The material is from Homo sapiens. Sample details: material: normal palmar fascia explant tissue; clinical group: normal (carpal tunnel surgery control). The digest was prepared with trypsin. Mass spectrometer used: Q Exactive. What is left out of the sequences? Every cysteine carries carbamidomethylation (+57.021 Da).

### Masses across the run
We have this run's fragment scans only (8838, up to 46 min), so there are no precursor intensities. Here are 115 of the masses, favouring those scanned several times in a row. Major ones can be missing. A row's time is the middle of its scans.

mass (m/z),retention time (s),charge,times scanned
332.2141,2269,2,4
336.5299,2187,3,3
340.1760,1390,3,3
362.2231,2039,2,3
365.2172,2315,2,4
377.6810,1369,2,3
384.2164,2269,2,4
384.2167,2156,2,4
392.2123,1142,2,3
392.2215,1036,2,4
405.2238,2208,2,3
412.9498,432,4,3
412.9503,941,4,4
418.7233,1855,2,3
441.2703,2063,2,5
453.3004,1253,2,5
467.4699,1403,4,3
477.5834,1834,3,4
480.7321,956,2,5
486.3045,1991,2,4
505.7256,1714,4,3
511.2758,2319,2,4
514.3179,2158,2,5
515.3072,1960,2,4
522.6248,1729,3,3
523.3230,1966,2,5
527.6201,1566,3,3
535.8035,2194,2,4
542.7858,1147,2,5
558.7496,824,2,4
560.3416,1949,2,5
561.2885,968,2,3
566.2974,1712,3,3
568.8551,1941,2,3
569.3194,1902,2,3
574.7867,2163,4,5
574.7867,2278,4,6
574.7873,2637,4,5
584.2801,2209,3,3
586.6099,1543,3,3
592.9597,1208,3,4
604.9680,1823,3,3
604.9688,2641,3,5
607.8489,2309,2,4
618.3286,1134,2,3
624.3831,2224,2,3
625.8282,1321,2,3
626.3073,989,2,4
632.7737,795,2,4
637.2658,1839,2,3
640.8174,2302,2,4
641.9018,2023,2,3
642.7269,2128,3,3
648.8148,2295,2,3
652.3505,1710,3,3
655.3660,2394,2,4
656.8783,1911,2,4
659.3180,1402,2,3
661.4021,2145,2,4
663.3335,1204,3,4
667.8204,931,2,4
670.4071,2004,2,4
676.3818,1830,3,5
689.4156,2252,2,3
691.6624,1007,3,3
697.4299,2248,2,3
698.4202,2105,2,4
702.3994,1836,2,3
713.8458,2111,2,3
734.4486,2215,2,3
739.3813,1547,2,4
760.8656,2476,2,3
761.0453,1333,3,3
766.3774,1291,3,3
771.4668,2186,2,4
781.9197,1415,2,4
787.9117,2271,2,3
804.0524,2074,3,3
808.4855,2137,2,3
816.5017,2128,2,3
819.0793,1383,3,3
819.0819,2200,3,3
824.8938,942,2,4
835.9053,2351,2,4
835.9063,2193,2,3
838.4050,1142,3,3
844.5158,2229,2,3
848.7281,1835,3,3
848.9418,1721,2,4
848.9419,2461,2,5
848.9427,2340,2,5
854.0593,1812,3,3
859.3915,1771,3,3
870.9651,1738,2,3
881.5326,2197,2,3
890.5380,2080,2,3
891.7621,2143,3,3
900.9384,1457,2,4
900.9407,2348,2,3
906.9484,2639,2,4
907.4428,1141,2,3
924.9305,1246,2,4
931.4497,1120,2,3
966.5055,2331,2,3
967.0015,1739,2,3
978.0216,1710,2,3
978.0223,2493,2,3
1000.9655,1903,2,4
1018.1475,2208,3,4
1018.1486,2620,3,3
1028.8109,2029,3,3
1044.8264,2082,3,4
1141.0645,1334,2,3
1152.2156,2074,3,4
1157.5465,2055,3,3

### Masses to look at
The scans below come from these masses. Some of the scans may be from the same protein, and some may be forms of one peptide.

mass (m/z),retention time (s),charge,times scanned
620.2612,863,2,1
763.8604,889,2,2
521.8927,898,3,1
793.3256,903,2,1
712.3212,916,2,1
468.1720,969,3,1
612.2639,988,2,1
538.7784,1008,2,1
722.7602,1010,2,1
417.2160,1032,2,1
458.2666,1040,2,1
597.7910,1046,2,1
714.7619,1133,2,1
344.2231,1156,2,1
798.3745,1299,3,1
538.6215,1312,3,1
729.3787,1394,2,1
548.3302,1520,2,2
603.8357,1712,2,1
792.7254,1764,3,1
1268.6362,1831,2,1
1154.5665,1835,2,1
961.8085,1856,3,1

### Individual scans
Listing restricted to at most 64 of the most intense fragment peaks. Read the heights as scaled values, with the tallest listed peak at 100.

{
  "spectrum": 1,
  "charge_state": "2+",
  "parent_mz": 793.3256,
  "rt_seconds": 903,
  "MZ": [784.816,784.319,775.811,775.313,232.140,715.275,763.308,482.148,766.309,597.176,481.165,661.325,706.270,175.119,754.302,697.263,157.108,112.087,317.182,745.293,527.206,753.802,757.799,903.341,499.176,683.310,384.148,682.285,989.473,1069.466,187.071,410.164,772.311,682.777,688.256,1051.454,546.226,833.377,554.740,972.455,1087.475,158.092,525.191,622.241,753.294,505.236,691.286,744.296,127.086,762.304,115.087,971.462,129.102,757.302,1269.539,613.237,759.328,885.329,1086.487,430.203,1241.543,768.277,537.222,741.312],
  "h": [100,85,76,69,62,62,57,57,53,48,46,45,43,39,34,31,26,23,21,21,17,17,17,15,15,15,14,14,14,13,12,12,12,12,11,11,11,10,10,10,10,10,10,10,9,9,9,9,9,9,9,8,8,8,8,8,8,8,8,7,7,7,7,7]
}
Matched peaks:
y1 +R 175.119
y2 +G 232.140
y5 +GSE 505.236
y7 +GV 661.325
y10 +GRD 989.473
b2 +GE 187.071
b5 +TGD[+21.9819] 482.148
b6 +D 597.176
b13^2+ 613.237
b15^2+ +EG 706.270
y1-H2O 157.108
y1-NH3 158.092
y4-H2O 430.203
y8-NH3 759.328
y10-H2O 971.462
y10-NH3 972.455
y11-H2O 1086.487
y11-NH3 1087.475
y14-H2O^2+ 691.286
b15-H2O^2+ 697.263
precursor-H2O^2+ 784.319
precursor-NH3^2+ 784.816
Imm-R-NH3 112.087
Assignment: GETGDDGRDGVGSEGR plus a sodium ion in place of a proton (+21.982 Da), site not determined (prob. 90%)
From: Collagen alpha-3(VI) chain (COL6A3, P12111)

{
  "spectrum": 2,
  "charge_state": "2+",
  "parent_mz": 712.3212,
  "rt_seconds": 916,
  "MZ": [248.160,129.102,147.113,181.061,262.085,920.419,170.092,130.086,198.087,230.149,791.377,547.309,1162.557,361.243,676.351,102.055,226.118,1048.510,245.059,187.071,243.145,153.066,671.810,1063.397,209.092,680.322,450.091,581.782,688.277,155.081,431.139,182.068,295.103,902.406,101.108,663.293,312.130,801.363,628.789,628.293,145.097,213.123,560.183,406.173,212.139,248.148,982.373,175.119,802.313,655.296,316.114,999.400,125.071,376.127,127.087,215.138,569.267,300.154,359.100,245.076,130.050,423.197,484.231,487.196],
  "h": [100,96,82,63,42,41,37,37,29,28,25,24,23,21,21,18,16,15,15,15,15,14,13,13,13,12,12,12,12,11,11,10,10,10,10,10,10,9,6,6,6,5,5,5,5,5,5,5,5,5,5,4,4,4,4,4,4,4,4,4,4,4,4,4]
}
Matched peaks:
y1 +K 147.113
y2 +T 248.160
y3 +I 361.243
y5 +GE 547.309
y6 +E 676.351
y7 +D 791.377
y8 +E 920.419
y9 +K 1048.510
y10 +N 1162.557
y10^2+ 581.782
y11^2+ +M[+15.9949] 655.296
b2 +NM[+15.9949] 262.085
b3 +N 376.127
b9 1063.397
y1-H2O 129.102
y1-NH3 130.086
y2-H2O 230.149
y8-H2O 902.406
b2-CH4SO 198.087
b2-NH3 245.059
b3-CH4SO 312.130
b3-NH3 359.100
b4-NH3 487.196
b5-CH4SO 569.267
b9-CH4SO 999.400
precursor-CH4SO^2+ 680.322
internal EG 187.071
internal IT 215.138
internal NK 243.145
internal ED 245.076
internal GEI 300.154
internal EGE 316.114
internal EDEG 431.139
Imm-K 101.108
Imm-E 102.055
Assignment: NM[+15.9949]NKEDEGEITK (prob. 99%)
From: Tenascin (TNC, P24821)

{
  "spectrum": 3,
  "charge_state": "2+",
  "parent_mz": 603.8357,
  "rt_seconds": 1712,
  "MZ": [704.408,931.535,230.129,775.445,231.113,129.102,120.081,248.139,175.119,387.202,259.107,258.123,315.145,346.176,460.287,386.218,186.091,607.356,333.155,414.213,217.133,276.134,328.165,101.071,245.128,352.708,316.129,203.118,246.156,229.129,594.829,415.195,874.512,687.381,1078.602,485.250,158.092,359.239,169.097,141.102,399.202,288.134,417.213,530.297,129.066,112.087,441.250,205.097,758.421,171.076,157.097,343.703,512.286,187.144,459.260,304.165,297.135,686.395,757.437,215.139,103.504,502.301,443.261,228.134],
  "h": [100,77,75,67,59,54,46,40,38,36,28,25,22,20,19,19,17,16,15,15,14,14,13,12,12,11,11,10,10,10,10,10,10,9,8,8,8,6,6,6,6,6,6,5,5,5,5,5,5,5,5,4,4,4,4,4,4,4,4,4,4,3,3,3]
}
Matched peaks:
y1 +R 175.119
y2 +A 246.156
y3 +I 359.239
y4 +T 460.287
y5 +F 607.356
y6 +P 704.408
y6^2+ 352.708
y7 +A 775.445
y8 +V 874.512
y9 +G 931.535
y10 +F 1078.602
b2 +QF 276.134
b3 +G 333.155
y1-NH3 158.092
y2-NH3 229.129
y4-NH3 443.261
y6-H2O 686.395
y6-NH3 687.381
y6-H2O^2+ 343.703
y7-H2O 757.437
y7-NH3 758.421
b2-H2O 258.123
b2-NH3 259.107
b3-H2O 315.145
b3-NH3 316.129
b4-H2O 414.213
b4-NH3 415.195
b5-H2O 485.250
a1 101.071
a2 248.139
precursor-H2O^2+ 594.829
internal GV-CO 129.102
internal AP-CO 141.102
internal GV 157.097
internal AP 169.097
internal TI-CO 187.144
internal FG 205.097
internal TI 215.139
internal PF-CO 217.133
internal GVA 228.134
internal PF 245.128
internal FGV 304.165
internal PFT-H2O 328.165
internal PFT 346.176
internal APFT 417.213
internal PFTI 459.260
internal PFTIA 530.297
Imm-R-NH3 112.087
Imm-F 120.081
Assignment: QFGVAPFTIAR (prob. 99%)
From: Collagen alpha-3(VI) chain (COL6A3, P12111)

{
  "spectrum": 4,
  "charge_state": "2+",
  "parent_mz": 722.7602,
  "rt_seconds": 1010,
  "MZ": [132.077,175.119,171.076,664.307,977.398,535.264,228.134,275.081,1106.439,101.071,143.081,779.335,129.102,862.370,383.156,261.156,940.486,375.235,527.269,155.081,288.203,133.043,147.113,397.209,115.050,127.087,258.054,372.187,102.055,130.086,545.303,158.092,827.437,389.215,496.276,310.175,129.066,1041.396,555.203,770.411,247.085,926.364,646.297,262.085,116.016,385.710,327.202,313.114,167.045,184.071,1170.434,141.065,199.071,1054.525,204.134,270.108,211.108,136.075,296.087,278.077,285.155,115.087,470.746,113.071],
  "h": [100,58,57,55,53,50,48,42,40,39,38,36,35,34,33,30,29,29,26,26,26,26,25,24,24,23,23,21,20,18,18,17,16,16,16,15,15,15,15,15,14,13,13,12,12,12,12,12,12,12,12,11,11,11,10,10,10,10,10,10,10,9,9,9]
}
Matched peaks:
y1 +R 175.119
y2 +I 288.203
y3 +S 375.235
y4 +C 535.264
y5 +E 664.307
y6 +D 779.335
y7 +M[+15.9949] 926.364
y8 +D 1041.396
y9 +E 1170.434
b2 +NC 275.081
y1-NH3 158.092
y5-H2O 646.297
y7-CH4SO 862.370
y8-CH4SO 977.398
y9-CH4SO 1106.439
b2-NH3 258.054
a2 247.085
Imm-E 102.055
Imm-C(cam) 133.043
Assignment: NCEDM[+15.9949]DECSIR (prob. 99%)
From: Fibrillin-1 (FBN1, P35555)

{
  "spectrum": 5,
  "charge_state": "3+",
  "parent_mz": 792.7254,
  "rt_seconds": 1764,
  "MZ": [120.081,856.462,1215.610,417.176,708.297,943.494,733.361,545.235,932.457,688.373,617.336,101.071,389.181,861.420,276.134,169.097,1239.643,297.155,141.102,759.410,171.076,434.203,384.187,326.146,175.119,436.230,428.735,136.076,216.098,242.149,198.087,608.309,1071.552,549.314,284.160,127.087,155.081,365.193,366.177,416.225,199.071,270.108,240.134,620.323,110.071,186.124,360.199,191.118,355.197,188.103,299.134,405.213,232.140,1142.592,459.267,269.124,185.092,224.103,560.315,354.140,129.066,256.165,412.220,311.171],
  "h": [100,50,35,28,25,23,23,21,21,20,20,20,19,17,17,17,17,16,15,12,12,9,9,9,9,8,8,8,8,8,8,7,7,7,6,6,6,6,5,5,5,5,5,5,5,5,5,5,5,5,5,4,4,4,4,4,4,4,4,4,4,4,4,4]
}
Matched peaks:
y1 +R 175.119
y2 +G 232.140
y3 +Q 360.199
y4 +V 459.267
y5 +T 560.315
y6 +G 617.336
y7 +A 688.373
y8 +A 759.410
y9 +P 856.462
y9^2+ 428.735
y10 +S 943.494
y11 +Q 1071.552
y12 +A 1142.592
y13 +P 1239.643
y13^2+ 620.323
b2 +[-17.0265]-QS 199.071
b3 +A 270.108
b4 +F 417.176
b5 +Q 545.235
b6 +Y 708.297
a2 171.076
a4 389.181
internal AG 129.066
internal PA-CO 141.102
internal PA 169.097
internal SP 185.092
internal QS-CO 188.103
internal QS-H2O 198.087
internal QS 216.098
internal PAA 240.134
internal LQ 242.149
internal FQ 276.134
internal PAQ 297.155
internal PAQS 384.187
internal QYL 405.213
internal SAFQ 434.203
Imm-Q 101.071
Imm-F 120.081
Imm-Y 136.076
Assignment: [-17.0265]-QSAFQYLQSTPAQSPAAGTVQGR (prob. 99%)
From: Cartilage intermediate layer protein 1 (CILP, O75339)

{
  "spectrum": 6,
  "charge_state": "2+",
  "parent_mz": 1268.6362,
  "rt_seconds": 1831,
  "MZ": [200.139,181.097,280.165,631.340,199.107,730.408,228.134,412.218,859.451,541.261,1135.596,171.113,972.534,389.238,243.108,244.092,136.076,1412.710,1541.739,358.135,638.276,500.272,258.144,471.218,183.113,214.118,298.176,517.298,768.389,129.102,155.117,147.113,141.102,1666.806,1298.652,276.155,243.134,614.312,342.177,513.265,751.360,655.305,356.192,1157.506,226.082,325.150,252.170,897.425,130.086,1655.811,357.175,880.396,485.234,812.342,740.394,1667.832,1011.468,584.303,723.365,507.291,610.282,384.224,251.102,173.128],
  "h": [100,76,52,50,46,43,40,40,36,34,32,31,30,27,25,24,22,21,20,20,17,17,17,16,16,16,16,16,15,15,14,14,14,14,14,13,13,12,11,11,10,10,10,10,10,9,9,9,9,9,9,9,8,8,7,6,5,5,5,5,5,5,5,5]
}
Matched peaks:
y1 +K 147.113
y2 +E 276.155
y3 +L 389.238
y4 +Q 517.298
y5 +N 631.340
y6 +V 730.408
y7 +E 859.451
y8 +L 972.534
y9 +Y 1135.596
y10 +Y 1298.652
y11 +N 1412.710
y12 +E 1541.739
b2 +NI 228.134
b7 768.389
y1-H2O 129.102
y1-NH3 130.086
y2-H2O 258.144
y4-NH3 500.272
y5-NH3 614.312
b5-H2O 507.291
b7-NH3 751.360
a2 200.139
a7 740.394
internal PT-CO 171.113
internal PT-H2O 181.097
internal PT 199.107
internal VN 214.118
internal NE-H2O 226.082
internal NQ 243.108
internal LE 243.134
internal NE 244.092
internal PTV-H2O 280.165
internal PTV 298.176
internal VNQ 342.177
internal NQL 356.192
internal ENL 357.175
internal NEN 358.135
internal PTVN 412.218
internal NENL 471.218
internal NQLE 485.234
internal PTVNE 541.261
internal PTVNEN 655.305
Imm-Y 136.076
Assignment: NIPTVNENLENYYLEVNQLEK (prob. 99%)
From: Lumican (LUM, P51884)

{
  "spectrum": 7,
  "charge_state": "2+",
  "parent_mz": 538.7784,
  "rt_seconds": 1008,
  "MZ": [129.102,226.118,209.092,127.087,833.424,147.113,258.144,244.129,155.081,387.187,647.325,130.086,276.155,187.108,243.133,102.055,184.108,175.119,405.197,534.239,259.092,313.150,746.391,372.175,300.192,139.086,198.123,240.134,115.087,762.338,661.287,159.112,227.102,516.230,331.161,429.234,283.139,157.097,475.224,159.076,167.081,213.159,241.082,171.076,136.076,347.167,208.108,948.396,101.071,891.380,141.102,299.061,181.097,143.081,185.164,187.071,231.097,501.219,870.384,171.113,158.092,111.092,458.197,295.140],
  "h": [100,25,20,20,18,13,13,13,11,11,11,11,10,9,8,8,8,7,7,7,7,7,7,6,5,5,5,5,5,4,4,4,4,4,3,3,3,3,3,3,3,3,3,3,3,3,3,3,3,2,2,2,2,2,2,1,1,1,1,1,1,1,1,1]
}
Matched peaks:
y1 +K 147.113
y2 +E 276.155
y3 +E 405.197
y4 +E 534.239
y5 +L 647.325
y6 +V 746.391
y7 +S 833.424
b2 +DK 244.129
b3 +S 331.161
y1-H2O 129.102
y1-NH3 130.086
y2-H2O 258.144
y3-H2O 387.187
y4-H2O 516.230
b2-H2O 226.118
b2-NH3 227.102
b3-H2O 313.150
internal SVL 300.192
internal LEE 372.175
internal SVLE 429.234
internal LEEE 501.219
Imm-E 102.055
Assignment: DKSVLEEEK (prob. 99%)
From: Myocilin (MYOC, Q99972)

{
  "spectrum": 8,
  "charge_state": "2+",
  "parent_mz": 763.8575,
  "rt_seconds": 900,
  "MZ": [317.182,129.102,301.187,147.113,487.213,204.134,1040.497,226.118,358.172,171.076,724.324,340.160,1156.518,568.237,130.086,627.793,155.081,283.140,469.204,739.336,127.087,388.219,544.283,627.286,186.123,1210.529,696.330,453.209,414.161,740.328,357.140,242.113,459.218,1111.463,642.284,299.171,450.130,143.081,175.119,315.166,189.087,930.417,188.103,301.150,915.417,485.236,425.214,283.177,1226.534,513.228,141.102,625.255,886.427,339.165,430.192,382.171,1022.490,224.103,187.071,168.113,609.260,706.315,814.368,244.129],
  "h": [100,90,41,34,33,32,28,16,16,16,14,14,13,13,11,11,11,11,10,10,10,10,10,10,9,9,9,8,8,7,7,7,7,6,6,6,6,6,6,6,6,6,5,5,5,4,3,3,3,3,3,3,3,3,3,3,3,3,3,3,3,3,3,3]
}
Matched peaks:
y1 +K 147.113
y2 +G 204.134
y3 +P[+15.9949] 317.182
y10 886.427
y12 +PG 1040.497
b3 +GDK 301.150
b4 +G 358.172
b5 +E 487.213
b13 1111.463
b14 +V 1210.529
y1-H2O 129.102
y1-NH3 130.086
y2-H2O 186.123
y3-H2O 299.171
y12-H2O 1022.490
b3-H2O 283.140
b4-H2O 340.160
b5-H2O 469.204
a5 459.218
internal PG-CO 127.087
internal GP[+15.9949]-CO 143.081
internal PG 155.081
internal GP[+15.9949] 171.076
internal GE 187.071
internal P[+15.9949]GA 242.113
internal DK 244.129
internal KGE 315.166
internal P[+15.9949]GAD 357.140
internal PGGP[+15.9949]G 382.171
internal P[+15.9949]GADG 414.161
internal DKGE 430.192
internal PGGP[+15.9949]GA 453.209
internal P[+15.9949]GADGV 513.228
Assignment: GDKGEPGGP[+15.9949]GADGVP[+15.9949]GK (prob. 65%)
From: Collagen alpha-1(III) chain (COL3A1, P02461), if the peptide is right

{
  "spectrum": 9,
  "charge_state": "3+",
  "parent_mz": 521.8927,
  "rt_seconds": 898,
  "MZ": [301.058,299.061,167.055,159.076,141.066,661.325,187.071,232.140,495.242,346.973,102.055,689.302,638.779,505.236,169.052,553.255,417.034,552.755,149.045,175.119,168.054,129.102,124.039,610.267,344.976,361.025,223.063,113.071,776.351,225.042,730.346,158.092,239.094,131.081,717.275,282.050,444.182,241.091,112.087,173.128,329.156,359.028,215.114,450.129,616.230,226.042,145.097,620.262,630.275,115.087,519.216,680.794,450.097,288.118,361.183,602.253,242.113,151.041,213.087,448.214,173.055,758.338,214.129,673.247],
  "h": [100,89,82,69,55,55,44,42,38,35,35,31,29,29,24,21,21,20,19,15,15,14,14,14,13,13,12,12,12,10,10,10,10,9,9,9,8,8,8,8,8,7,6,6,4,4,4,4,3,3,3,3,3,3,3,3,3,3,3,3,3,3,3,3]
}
Against scan 1, the neutral mass is about 21.98 Da lighter. Recurring here: scan 1's b2, y1, y2, y5 and y7.
Matched peaks:
y1 +R 175.119
y2 +G 232.140
y3 +E 361.183
y4 +S 448.214
y5 +G 505.236
y7 +GV 661.325
y8 +D 776.351
y10^2+ +GR 495.242
y11^2+ +D 552.755
y12^2+ +D 610.267
y13^2+ +G 638.779
y14^2+ +T 689.302
b2 +GE 187.071
b3 +T 288.118
y1-NH3 158.092
y2-H2O 214.129
y2-NH3 215.114
y8-H2O 758.338
y14-NH3^2+ 680.794
a2 159.076
internal DGR 329.156
internal DDGR 444.182
Imm-E 102.055
Imm-R-NH3 112.087
y11^2+ M+1 553.255
Assignment: GETGDDGRDGVGSEGR (prob. 99%)
From: Collagen alpha-3(VI) chain (COL6A3, P12111)

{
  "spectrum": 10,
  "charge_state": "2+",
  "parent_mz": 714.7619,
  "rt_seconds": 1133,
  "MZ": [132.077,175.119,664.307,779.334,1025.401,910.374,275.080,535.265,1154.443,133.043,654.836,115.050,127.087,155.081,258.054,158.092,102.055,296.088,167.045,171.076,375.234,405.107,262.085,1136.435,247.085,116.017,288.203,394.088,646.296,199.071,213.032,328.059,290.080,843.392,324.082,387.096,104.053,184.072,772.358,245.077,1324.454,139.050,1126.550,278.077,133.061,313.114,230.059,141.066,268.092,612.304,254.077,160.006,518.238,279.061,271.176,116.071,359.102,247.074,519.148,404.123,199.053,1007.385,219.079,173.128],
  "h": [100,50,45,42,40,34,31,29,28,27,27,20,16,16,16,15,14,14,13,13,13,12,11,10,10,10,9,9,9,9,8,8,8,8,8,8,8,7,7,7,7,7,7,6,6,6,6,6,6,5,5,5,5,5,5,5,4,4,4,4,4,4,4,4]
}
Relative to scan 4, this peptide measures about 16.00 Da lighter. Shared peaks include scan 4's b2, y1, y2, y3, y4, y5 and y6. Moved by the same mass: scan 4's y7 to 910.374, y8 to 1025.401, y9 to 1154.443.
Matched peaks:
y1 +R 175.119
y2 +I 288.203
y3 +S 375.234
y4 +C 535.265
y5 +E 664.307
y6 +D 779.334
y7 +M 910.374
y8 +D 1025.401
y9 +E 1154.443
b2 +NC 275.080
b3 +E 404.123
b4 +D 519.148
y1-NH3 158.092
y2-NH3 271.176
y4-NH3 518.238
y5-H2O 646.296
y8-H2O 1007.385
y9-H2O 1136.435
b2-NH3 258.054
b3-NH3 387.096
a2 247.085
internal DM-CO 219.079
internal ED 245.077
internal DM 247.074
internal CE-CO 262.085
internal CE 290.080
internal CED 405.107
Imm-E 102.055
Imm-M 104.053
Imm-C(cam) 133.043
Assignment: NCEDMDECSIR (prob. 99%)
From: Fibrillin-1 (FBN1, P35555)

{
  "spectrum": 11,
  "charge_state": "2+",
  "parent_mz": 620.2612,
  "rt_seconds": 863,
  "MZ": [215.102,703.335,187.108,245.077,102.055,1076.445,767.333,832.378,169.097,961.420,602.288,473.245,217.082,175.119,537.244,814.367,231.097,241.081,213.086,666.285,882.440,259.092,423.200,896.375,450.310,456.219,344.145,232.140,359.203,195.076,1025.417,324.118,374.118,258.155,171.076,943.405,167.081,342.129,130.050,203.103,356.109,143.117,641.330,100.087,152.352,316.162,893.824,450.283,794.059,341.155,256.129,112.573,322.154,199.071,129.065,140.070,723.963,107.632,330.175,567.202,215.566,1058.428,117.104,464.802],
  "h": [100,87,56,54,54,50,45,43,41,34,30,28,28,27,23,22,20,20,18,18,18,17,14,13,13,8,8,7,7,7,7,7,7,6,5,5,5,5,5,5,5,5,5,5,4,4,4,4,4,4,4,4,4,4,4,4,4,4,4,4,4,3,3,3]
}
Matched peaks:
y1 +R 175.119
y2 +M[+15.9949] 322.154
y3 +T 423.200
y4 +N 537.244
y5 +E 666.285
y6 +T 767.333
y7 +E 896.375
y8 +E 1025.417
b2 +VD 215.102
b3 +E 344.145
y2-CH4SO 258.155
y3-CH4SO 359.203
y4-CH4SO 473.245
y5-CH4SO 602.288
y6-CH4SO 703.335
y7-CH4SO 832.378
y8-CH4SO 961.420
y9-CH4SO 1076.445
a2 187.108
internal DEE-H2O 356.109
internal DEE 374.118
Imm-E 102.055
Assignment: VDEETENTM[+15.9949]R (prob. 99%)
From: Collagen alpha-1(XII) chain (COL12A1, Q99715)

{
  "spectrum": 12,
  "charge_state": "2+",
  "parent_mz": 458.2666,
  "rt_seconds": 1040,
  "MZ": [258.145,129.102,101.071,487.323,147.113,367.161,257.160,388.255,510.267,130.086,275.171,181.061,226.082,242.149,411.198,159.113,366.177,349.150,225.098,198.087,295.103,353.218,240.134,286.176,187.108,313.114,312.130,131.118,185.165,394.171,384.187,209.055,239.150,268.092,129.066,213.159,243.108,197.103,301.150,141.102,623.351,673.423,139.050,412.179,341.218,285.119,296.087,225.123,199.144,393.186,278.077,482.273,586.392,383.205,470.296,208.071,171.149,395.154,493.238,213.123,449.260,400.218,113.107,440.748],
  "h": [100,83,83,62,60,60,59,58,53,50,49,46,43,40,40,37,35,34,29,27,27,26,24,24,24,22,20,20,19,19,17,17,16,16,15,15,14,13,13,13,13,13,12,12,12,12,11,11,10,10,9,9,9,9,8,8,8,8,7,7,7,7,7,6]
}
Matched peaks:
y1 +K 147.113
y2 +Q 275.171
y3 +L 388.255
y4 +V 487.323
y5 +V 586.392
y6 +S 673.423
b2 +QN 243.108
y1-H2O 129.102
y1-NH3 130.086
y2-H2O 257.160
y2-NH3 258.145
y4-NH3 470.296
b2-H2O 225.098
b2-NH3 226.082
b3-H2O 312.130
b3-NH3 313.114
b4-H2O 411.198
b4-NH3 412.179
b5-H2O 510.267
b6-H2O 623.351
a1 101.071
precursor-H2O^2+ 449.260
internal SV-CO 159.113
internal VV-CO 171.149
internal VL-CO 185.165
internal SV 187.108
internal VV 199.144
internal VL 213.159
internal LQ 242.149
internal SVV 286.176
internal NSV 301.150
internal VLQ 341.218
internal NSVV 400.218
Assignment: QNSVVLQK (prob. 99%)
From: Collagen alpha-1(XII) chain (COL12A1, Q99715)

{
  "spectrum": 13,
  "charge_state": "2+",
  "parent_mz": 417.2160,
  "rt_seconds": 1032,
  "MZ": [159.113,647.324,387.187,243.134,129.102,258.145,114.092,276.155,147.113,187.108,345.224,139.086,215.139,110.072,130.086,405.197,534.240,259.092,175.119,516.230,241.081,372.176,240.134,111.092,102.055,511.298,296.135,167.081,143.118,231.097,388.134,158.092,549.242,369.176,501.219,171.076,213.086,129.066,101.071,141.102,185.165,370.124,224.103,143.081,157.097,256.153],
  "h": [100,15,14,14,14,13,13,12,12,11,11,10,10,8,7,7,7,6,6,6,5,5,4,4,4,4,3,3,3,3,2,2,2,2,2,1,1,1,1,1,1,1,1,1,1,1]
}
Compared with scan 7, this peptide measures about 243.12 Da lighter. Recurring here: scan 7's y1, y2, y3, y4 and y5.
Matched peaks:
y1 +K 147.113
y2 +E 276.155
y3 +E 405.197
y4 +E 534.240
y5 +L 647.324
b2 +SV 187.108
y1-H2O 129.102
y1-NH3 130.086
y2-H2O 258.145
y3-H2O 387.187
y4-H2O 516.230
a2 159.113
internal LE-CO 215.139
internal EE-CO 231.097
internal EE-H2O 241.081
internal LE 243.134
internal EE 259.092
internal EEE-H2O 370.124
internal LEE 372.176
internal EEE 388.134
internal LEEE 501.219
Imm-E 102.055
Assignment: SVLEEEK (prob. 99%)
From: Myocilin (MYOC, Q99972)

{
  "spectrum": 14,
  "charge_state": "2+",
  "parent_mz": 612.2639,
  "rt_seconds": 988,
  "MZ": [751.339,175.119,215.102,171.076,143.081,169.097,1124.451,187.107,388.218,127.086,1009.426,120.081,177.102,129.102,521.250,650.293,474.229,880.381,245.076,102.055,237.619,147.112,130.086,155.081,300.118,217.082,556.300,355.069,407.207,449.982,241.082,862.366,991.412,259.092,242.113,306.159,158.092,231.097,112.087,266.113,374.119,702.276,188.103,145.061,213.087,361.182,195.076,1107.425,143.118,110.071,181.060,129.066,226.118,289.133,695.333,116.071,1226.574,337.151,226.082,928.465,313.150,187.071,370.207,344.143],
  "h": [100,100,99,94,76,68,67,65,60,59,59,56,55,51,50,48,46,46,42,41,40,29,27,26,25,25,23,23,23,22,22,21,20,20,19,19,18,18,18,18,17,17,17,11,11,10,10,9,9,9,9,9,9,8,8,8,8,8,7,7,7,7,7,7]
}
Against scan 11, this peptide measures about 15.99 Da lighter. Recurring here: that scan's b2, b3 and y1. Moved by the same mass: scan 11's y2 to 306.159, y3 to 407.207, y4 to 521.250, y5 to 650.293, y6 to 751.339.
Matched peaks:
y1 +R 175.119
y2 +M 306.159
y3 +T 407.207
y4 +N 521.250
y5 +E 650.293
y6 +T 751.339
y7 +E 880.381
y8 +E 1009.426
y9 +D 1124.451
b2 +VD 215.102
b3 +E 344.143
y1-NH3 158.092
y2-NH3 289.133
y7-H2O 862.366
y8-H2O 991.412
y9-NH3 1107.425
a2 187.107
internal DEE 374.119
Imm-E 102.055
Imm-R-NH3 112.087
Assignment: VDEETENTMR (prob. 99%)
From: Collagen alpha-1(XII) chain (COL12A1, Q99715)

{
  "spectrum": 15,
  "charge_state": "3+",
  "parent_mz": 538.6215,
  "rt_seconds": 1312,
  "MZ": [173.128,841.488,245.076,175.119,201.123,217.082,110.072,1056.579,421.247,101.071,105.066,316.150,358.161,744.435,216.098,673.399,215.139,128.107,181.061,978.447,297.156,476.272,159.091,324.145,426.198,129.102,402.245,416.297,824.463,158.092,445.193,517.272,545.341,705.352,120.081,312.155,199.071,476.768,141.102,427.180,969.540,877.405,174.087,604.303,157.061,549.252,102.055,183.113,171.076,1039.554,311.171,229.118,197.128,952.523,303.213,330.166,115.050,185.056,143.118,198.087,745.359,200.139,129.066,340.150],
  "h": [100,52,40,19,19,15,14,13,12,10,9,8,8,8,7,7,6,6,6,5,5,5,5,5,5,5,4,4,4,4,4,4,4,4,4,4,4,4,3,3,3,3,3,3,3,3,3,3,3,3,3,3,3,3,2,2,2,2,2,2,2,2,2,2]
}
Matched peaks:
y1 +R 175.119
y2 +K 303.213
y3 +L 416.297
y4 +E 545.341
y5 +Q 673.399
y6 +A 744.435
y7 +P 841.488
y7^2+ 421.247
y8 +Q 969.540
y9 +S 1056.579
b2 +SL 201.123
b3 +D 316.150
b4 +E 445.193
y1-NH3 158.092
y3-NH3^2+ 200.139
y7-NH3 824.463
y8-NH3 952.523
y8-H2O^2+ 476.272
y8-NH3^2+ 476.768
y9-NH3 1039.554
b2-H2O 183.113
b4-H2O 427.180
a2 173.128
internal SQ-H2O 198.087
internal SQ 216.098
internal DE-CO 217.082
internal LD 229.118
internal DE 245.076
internal QPA 297.156
internal EIS-H2O 312.155
internal EIS 330.166
internal LDE-H2O 340.150
internal LDE 358.161
internal PAQE 426.198
Imm-Q 101.071
Imm-E 102.055
Assignment: SLDEISQPAQELKR (prob. 99%)
From: Collagen alpha-3(VI) chain (COL6A3, P12111)
Further peaks fit a co-eluting peptide: NSLWHTGDTSDQVR (3+), giving y3 402.245, y4 517.272, y5 604.303, y6 705.352, y8 877.405, y9 978.447

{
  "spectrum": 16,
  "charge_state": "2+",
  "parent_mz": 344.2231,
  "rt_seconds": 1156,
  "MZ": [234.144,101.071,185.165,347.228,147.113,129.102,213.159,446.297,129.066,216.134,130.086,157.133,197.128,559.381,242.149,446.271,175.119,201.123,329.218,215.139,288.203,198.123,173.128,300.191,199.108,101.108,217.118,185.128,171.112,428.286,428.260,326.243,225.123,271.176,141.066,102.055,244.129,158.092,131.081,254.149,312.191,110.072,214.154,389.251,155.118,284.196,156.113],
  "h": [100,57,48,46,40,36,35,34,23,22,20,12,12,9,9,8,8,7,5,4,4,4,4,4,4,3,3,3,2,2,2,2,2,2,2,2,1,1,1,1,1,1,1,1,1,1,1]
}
Matched peaks:
y1 +K 147.113
y2 +S 234.144
y3 +L 347.228
y4 +V 446.297
y5 +I 559.381
b2 +GA 129.066
b3 +I 242.149
y1-H2O 129.102
y1-NH3 130.086
y2-H2O 216.134
y2-NH3 217.118
y3-H2O 329.218
y4-H2O 428.286
y4-NH3^2+ 215.139
a2 101.071
a3 214.154
internal AI-CO 157.133
internal LS-CO 173.128
internal AI 185.128
internal IV-CO 185.165
internal LS 201.123
internal IV 213.159
internal AIV 284.196
internal VLS 300.191
internal IVL 326.243
Imm-K 101.108
Assignment: GAIVLSK (prob. 99%)
From: Myocilin (MYOC, Q99972)

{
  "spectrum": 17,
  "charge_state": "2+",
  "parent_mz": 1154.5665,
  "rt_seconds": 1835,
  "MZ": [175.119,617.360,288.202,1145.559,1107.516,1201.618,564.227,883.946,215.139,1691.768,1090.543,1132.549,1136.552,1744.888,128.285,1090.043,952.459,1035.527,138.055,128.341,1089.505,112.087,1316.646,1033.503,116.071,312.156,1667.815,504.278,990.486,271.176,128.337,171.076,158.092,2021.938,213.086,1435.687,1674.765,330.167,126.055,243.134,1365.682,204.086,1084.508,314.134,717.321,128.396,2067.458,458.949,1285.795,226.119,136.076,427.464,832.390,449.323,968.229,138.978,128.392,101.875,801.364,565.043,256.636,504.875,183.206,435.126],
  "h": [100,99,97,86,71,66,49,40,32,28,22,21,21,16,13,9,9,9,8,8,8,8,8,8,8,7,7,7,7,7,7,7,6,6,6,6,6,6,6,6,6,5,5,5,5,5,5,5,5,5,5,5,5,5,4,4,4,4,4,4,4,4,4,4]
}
Matched peaks:
y1 +R 175.119
y2 +L 288.202
y4 +SE 504.278
y5 +I 617.360
y10 1201.618
y11 +D 1316.646
y18^2+ 1033.503
y19^2+ +I 1090.043
b2 +EI 243.134
b3 +S 330.167
b5 +PD[+21.9819] 564.227
b10 1107.516
b15 1691.768
y1-NH3 158.092
y2-NH3 271.176
b3-H2O 312.156
b10-H2O 1089.505
a2 215.139
precursor-H2O^2+ 1145.559
Imm-R-NH3 112.087
y19^2+ M+1 1090.543
Assignment: EISPDTTLLDLQNNDISELR + a sodium ion in place of a proton (+21.982 Da) (site open) (prob. 90%)
From: Biglycan (BGN, P21810)

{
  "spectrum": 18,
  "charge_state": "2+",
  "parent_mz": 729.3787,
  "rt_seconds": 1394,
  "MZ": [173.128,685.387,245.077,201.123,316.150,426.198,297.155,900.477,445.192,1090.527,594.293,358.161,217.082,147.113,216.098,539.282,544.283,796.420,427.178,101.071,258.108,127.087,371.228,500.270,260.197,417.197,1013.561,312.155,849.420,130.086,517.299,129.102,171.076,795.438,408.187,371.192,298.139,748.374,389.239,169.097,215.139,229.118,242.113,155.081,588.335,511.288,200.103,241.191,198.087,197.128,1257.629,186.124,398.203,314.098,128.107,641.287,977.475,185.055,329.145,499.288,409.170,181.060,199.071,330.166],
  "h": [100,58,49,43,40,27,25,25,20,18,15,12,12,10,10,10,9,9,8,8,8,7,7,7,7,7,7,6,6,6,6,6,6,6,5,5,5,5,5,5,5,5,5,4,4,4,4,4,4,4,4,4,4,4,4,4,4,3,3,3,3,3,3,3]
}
Compared with scan 15, this peptide measures about 156.10 Da lighter. The peaks in common include scan 15's b2, b3 and b4. Moved by the same mass: that scan's y2 to 147.113 (y1 here), y3 to 260.197 (y2 here), y4 to 389.239 (y3 here), y5 to 517.299 (y4 here), y6 to 588.335 (y5 here).
Matched peaks:
y1 +K 147.113
y2 +L 260.197
y3 +E 389.239
y4 +Q 517.299
y5 +A 588.335
y6 +P 685.387
y8 +SQ 900.477
y9 +I 1013.561
y11 +DE 1257.629
b2 +SL 201.123
b3 +D 316.150
b4 +E 445.192
y1-H2O 129.102
y1-NH3 130.086
y3-H2O 371.228
y4-H2O 499.288
y4-NH3 500.270
y7-H2O 795.438
y7-NH3 796.420
b3-H2O 298.139
b4-H2O 427.178
a2 173.128
a4 417.197
internal PA 169.097
internal SQ-H2O 198.087
internal AQ 200.103
internal SQ 216.098
internal DE-CO 217.082
internal LD 229.118
internal DE 245.077
internal QE 258.108
internal QPA 297.155
internal EIS-H2O 312.155
internal AQE 329.145
internal EIS 330.166
internal LDE 358.161
internal QEL 371.192
internal PAQE 426.198
internal PAQEL 539.282
Imm-Q 101.071
Assignment: SLDEISQPAQELK (prob. 99%)
From: Collagen alpha-3(VI) chain (COL6A3, P12111)

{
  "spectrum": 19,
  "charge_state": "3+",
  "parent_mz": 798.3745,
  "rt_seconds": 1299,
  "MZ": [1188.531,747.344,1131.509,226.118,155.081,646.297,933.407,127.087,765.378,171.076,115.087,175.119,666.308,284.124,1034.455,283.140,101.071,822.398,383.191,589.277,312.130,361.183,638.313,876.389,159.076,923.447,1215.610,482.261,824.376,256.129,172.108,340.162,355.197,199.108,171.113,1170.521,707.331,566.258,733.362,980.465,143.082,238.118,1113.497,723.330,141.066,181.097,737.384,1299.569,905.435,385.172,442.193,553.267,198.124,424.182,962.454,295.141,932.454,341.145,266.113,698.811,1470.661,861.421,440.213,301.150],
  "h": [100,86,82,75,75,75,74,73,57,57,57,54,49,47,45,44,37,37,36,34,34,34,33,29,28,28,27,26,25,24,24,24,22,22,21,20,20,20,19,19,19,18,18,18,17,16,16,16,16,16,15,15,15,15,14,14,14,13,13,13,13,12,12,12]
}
Matched peaks:
y1 +R 175.119
y3 +GE 361.183
y3^2+ 181.097
y5 +PM 589.277
y5^2+ 295.141
y6 +G 646.297
y7 +T 747.344
y8 +E 876.389
y9 +G 933.407
y10 +T 1034.455
y11 +P 1131.509
y11^2+ 566.258
y12 +G 1188.531
y14^2+ +PQ 707.331
y15 +G 1470.661
b2 +TG 159.076
b4 +P[+15.9949]P[+15.9949] 385.172
b5 +G 442.193
b9 824.376
b10 +V 923.447
b11 +G 980.465
y11-H2O 1113.497
y12-H2O 1170.521
y13-NH3 1299.569
y14-NH3^2+ 698.811
b2-H2O 141.066
b5-H2O 424.182
b10-H2O 905.435
b11-H2O 962.454
internal GP-CO 127.087
internal GP[+15.9949]-CO 143.082
internal GP 155.081
internal GP[+15.9949] 171.076
internal PT-CO 171.113
internal PQ-CO 198.124
internal PT 199.108
internal PQ 226.118
internal GPT-H2O 238.118
internal GPT 256.129
internal GPQ 283.140
internal GP[+15.9949]P[+15.9949] 284.124
internal GPQG 340.162
internal GP[+15.9949]P[+15.9949]G 341.145
internal P[+15.9949]P[+15.9949]GV 383.191
internal P[+15.9949]P[+15.9949]GVV 482.261
Imm-Q 101.071
Assignment: TGP[+15.9949]P[+15.9949]GP[+15.9949]P[+15.9949]GVVGPQGPTGETGPMGER (prob. 60%)
From: Collagen alpha-1(V) chain (COL5A1, P20908), if the peptide is right

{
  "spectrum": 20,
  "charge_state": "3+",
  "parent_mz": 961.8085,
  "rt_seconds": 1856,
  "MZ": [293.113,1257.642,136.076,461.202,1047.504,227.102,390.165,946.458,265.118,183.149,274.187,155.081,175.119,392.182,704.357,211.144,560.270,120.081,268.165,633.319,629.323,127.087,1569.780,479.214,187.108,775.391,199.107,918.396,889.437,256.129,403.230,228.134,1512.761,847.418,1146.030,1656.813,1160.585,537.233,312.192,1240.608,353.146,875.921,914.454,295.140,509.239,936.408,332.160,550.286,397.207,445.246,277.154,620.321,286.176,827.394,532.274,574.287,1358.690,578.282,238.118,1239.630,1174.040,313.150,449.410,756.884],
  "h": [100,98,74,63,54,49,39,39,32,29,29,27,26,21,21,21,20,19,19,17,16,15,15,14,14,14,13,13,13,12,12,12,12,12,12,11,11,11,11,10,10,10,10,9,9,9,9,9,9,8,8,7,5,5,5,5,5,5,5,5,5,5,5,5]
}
Matched peaks:
y1 +R 175.119
y2 +V 274.187
y3 +E 403.230
y4 +E 532.274
y5 +T 633.319
y6 +A 704.357
y7 +A 775.391
y8 +N 889.437
y9 +G 946.458
y10 +T 1047.504
y11 +L 1160.585
y12 +P 1257.642
y12^2+ 629.323
y13 +T 1358.690
y15 +PG 1512.761
y15^2+ 756.884
y16 +G 1569.780
y17 +S 1656.813
b2 +YE 293.113
b3 +V 392.182
b4 +S 479.214
b5 +V 578.282
y12-H2O 1239.630
y12-NH3 1240.608
y12-H2O^2+ 620.321
b4-H2O 461.202
b5-H2O 560.270
a2 265.118
a5 550.286
internal GP-CO 127.087
internal GP 155.081
internal IP-CO 183.149
internal VS 187.108
internal TP 199.107
internal IP 211.144
internal PE 227.102
internal PGT-H2O 238.118
internal PGT 256.129
internal VSV-H2O 268.165
internal VSV 286.176
internal TPL 312.192
internal GPGT 313.150
internal PEY 390.165
internal PEYF 537.233
Imm-F 120.081
Imm-Y 136.076
Assignment: YEVSVIPEYFSGPGTPLTGNAATEEVR (prob. 99%)
From: Collagen alpha-1(XII) chain (COL12A1, Q99715)

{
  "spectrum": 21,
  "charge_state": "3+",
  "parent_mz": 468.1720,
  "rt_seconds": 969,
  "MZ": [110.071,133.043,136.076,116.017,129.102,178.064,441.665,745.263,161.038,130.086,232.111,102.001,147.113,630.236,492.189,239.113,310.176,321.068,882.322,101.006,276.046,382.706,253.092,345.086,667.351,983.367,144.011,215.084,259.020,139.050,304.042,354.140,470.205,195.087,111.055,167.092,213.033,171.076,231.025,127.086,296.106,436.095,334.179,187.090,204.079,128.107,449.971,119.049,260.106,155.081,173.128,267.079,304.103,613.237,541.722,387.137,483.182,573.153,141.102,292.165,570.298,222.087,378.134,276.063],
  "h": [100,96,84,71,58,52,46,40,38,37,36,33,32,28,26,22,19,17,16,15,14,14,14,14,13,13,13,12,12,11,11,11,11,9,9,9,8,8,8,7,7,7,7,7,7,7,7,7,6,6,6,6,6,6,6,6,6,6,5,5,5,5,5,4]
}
Matched peaks:
y1 +K 147.113
y2 +Y 310.176
y3 +C 470.205
y4 +C 630.236
y5 +D 745.263
y6 +H 882.322
y6^2+ 441.665
y7 +T 983.367
y7^2+ 492.189
y8^2+ +V 541.722
b2 +CC 321.068
b6^2+ 387.137
y1-H2O 129.102
y1-NH3 130.086
y2-H2O 292.165
y7-H2O^2+ 483.182
b6-H2O^2+ 378.134
a1 133.043
internal CV-CO 232.111
internal TH 239.113
internal HD 253.092
internal CV 260.106
internal DC 276.063
internal THD 354.140
internal DCC 436.095
internal HDCC 573.153
Imm-H 110.071
Imm-Y 136.076
Assignment: CCVTHDCCYK (prob. 99%)
From: Phospholipase A2, membrane associated (PLA2G2A, P14555)

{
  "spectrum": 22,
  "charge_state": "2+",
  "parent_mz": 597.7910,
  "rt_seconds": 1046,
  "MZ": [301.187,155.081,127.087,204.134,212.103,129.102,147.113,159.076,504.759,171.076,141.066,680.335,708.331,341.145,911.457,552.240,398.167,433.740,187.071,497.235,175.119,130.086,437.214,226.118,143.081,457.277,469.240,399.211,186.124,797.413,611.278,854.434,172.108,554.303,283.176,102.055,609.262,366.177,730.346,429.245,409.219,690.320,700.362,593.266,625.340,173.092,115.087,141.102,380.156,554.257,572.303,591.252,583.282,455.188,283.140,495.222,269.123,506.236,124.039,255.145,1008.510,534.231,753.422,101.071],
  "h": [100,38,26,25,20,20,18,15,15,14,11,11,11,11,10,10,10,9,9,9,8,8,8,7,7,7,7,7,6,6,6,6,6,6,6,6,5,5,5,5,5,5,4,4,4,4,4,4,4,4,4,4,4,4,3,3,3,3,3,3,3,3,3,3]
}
Matched peaks:
y1 +K 147.113
y2 +G 204.134
y3 +P 301.187
y5 +GV 457.277
y6 +D 572.303
y8 +GA 700.362
y9 +P 797.413
y9^2+ 399.211
y10 +G 854.434
y11 +G 911.457
y12 +P 1008.510
y12^2+ 504.759
b2 +GE 187.071
b4 +PG 341.145
b5 +G 398.167
b6 +P 495.222
b7 +G 552.240
y1-H2O 129.102
y1-NH3 130.086
y2-H2O 186.124
y3-H2O 283.176
b5-H2O 380.156
b7-H2O 534.231
a2 159.076
internal PG-CO 127.087
internal PG 155.081
internal PGG 212.103
internal PGA 226.118
internal GGPG 269.123
internal GPGA 283.140
internal PGGPG 366.177
internal PGGPGA 437.214
internal PGADGV 497.235
Imm-E 102.055
Assignment: GEPGGPGADGVPGK (prob. 99%)
From: Collagen alpha-1(III) chain (COL3A1, P02461)

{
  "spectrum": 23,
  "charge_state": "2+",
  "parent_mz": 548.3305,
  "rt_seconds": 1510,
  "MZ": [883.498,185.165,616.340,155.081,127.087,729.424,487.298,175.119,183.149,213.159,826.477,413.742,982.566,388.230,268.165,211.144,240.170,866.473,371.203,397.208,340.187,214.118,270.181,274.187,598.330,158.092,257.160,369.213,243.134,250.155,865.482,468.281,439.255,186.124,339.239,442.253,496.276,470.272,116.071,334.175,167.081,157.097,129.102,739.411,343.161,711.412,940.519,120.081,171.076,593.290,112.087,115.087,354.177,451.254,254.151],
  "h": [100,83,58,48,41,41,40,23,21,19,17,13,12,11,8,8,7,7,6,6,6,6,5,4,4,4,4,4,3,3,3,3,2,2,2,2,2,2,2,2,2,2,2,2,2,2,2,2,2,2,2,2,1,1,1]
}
Matched peaks:
y1 +R 175.119
y2 +V 274.187
y3 +N 388.230
y4 +V 487.298
y5 +E 616.340
y6 +L 729.424
y7 +P 826.477
y7^2+ 413.742
y8 +G 883.498
y8^2+ 442.253
y9 +V 982.566
b2 +IV 213.159
b3 +G 270.181
y1-NH3 158.092
y2-NH3 257.160
y3-NH3 371.203
y4-NH3 470.272
y5-H2O 598.330
y6-H2O 711.412
y8-H2O 865.482
y8-NH3 866.473
a2 185.165
internal GP-CO 127.087
internal VG-CO 129.102
internal GP 155.081
internal VG 157.097
internal PL-CO 183.149
internal VN-CO 186.124
internal PL 211.144
internal VN 214.118
internal LE 243.134
internal VGP 254.151
internal GPL 268.165
internal PLE 340.187
internal EVN 343.161
internal GPLE 397.208
internal PLEV 439.255
Imm-R-NH3 112.087
Assignment: IVGPLEVNVR (prob. 99%)
From: Cartilage intermediate layer protein 1 (CILP, O75339)

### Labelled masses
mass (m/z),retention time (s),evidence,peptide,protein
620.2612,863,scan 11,VDEETENTM[+15.9949]R,COL12A1
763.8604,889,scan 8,GDKGEPGGP[+15.9949]GADGVP[+15.9949]GK (uncertain),"COL3A1, if the peptide is right"
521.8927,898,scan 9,GETGDDGRDGVGSEGR,COL6A3
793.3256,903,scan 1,"GETGDDGRDGVGSEGR, carrying a sodium ion in place of a proton (+21.982 Da) at an undetermined site",COL6A3
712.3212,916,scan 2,NM[+15.9949]NKEDEGEITK,TNC
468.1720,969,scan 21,CCVTHDCCYK,PLA2G2A
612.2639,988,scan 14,VDEETENTMR,COL12A1
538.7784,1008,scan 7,DKSVLEEEK,MYOC
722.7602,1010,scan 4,NCEDM[+15.9949]DECSIR,FBN1
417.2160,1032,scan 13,SVLEEEK,MYOC
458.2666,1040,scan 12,QNSVVLQK,COL12A1
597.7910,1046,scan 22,GEPGGPGADGVPGK,COL3A1
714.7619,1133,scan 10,NCEDMDECSIR,FBN1
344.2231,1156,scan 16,GAIVLSK,MYOC
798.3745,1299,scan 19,TGP[+15.9949]P[+15.9949]GP[+15.9949]P[+15.9949]GVVGPQGPTGETGPMGER (uncertain),"COL5A1, if the peptide is right"
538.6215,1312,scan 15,SLDEISQPAQELKR,COL6A3
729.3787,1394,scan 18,SLDEISQPAQELK,COL6A3
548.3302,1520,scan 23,IVGPLEVNVR,CILP
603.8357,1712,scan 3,QFGVAPFTIAR,COL6A3
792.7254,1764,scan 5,[-17.0265]-QSAFQYLQSTPAQSPAAGTVQGR,CILP
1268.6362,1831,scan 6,NIPTVNENLENYYLEVNQLEK,LUM
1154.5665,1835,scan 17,EISPDTTLLDLQNNDISELR with a sodium ion in place of a proton (+21.982 Da); the site is not settled,BGN
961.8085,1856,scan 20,YEVSVIPEYFSGPGTPLTGNAATEEVR,COL12A1

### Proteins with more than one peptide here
- Scans 1, 3, 9, 15 and 18: 4 peptides of Collagen alpha-3(VI) chain (COL6A3, P12111). These scans cover residues 561-574, 1361-1371 and 2291-2306 of its 3177 residues.
- Scans 5 and 23: 2 peptides of Cartilage intermediate layer protein 1 (CILP, O75339). These scans cover residues 960-969 and 1127-1149 of its 1184 residues.
- Scans 7, 13 and 16: 3 peptides of Myocilin (MYOC, Q99972). These scans cover residues 148-156 and 399-405 of its 504 residues.
- Scans 11, 12, 14 and 20: 3 peptides of Collagen alpha-1(XII) chain (COL12A1, Q99715). These scans cover residues 788-814, 1004-1013 and 1805-1812 of its 3063 residues.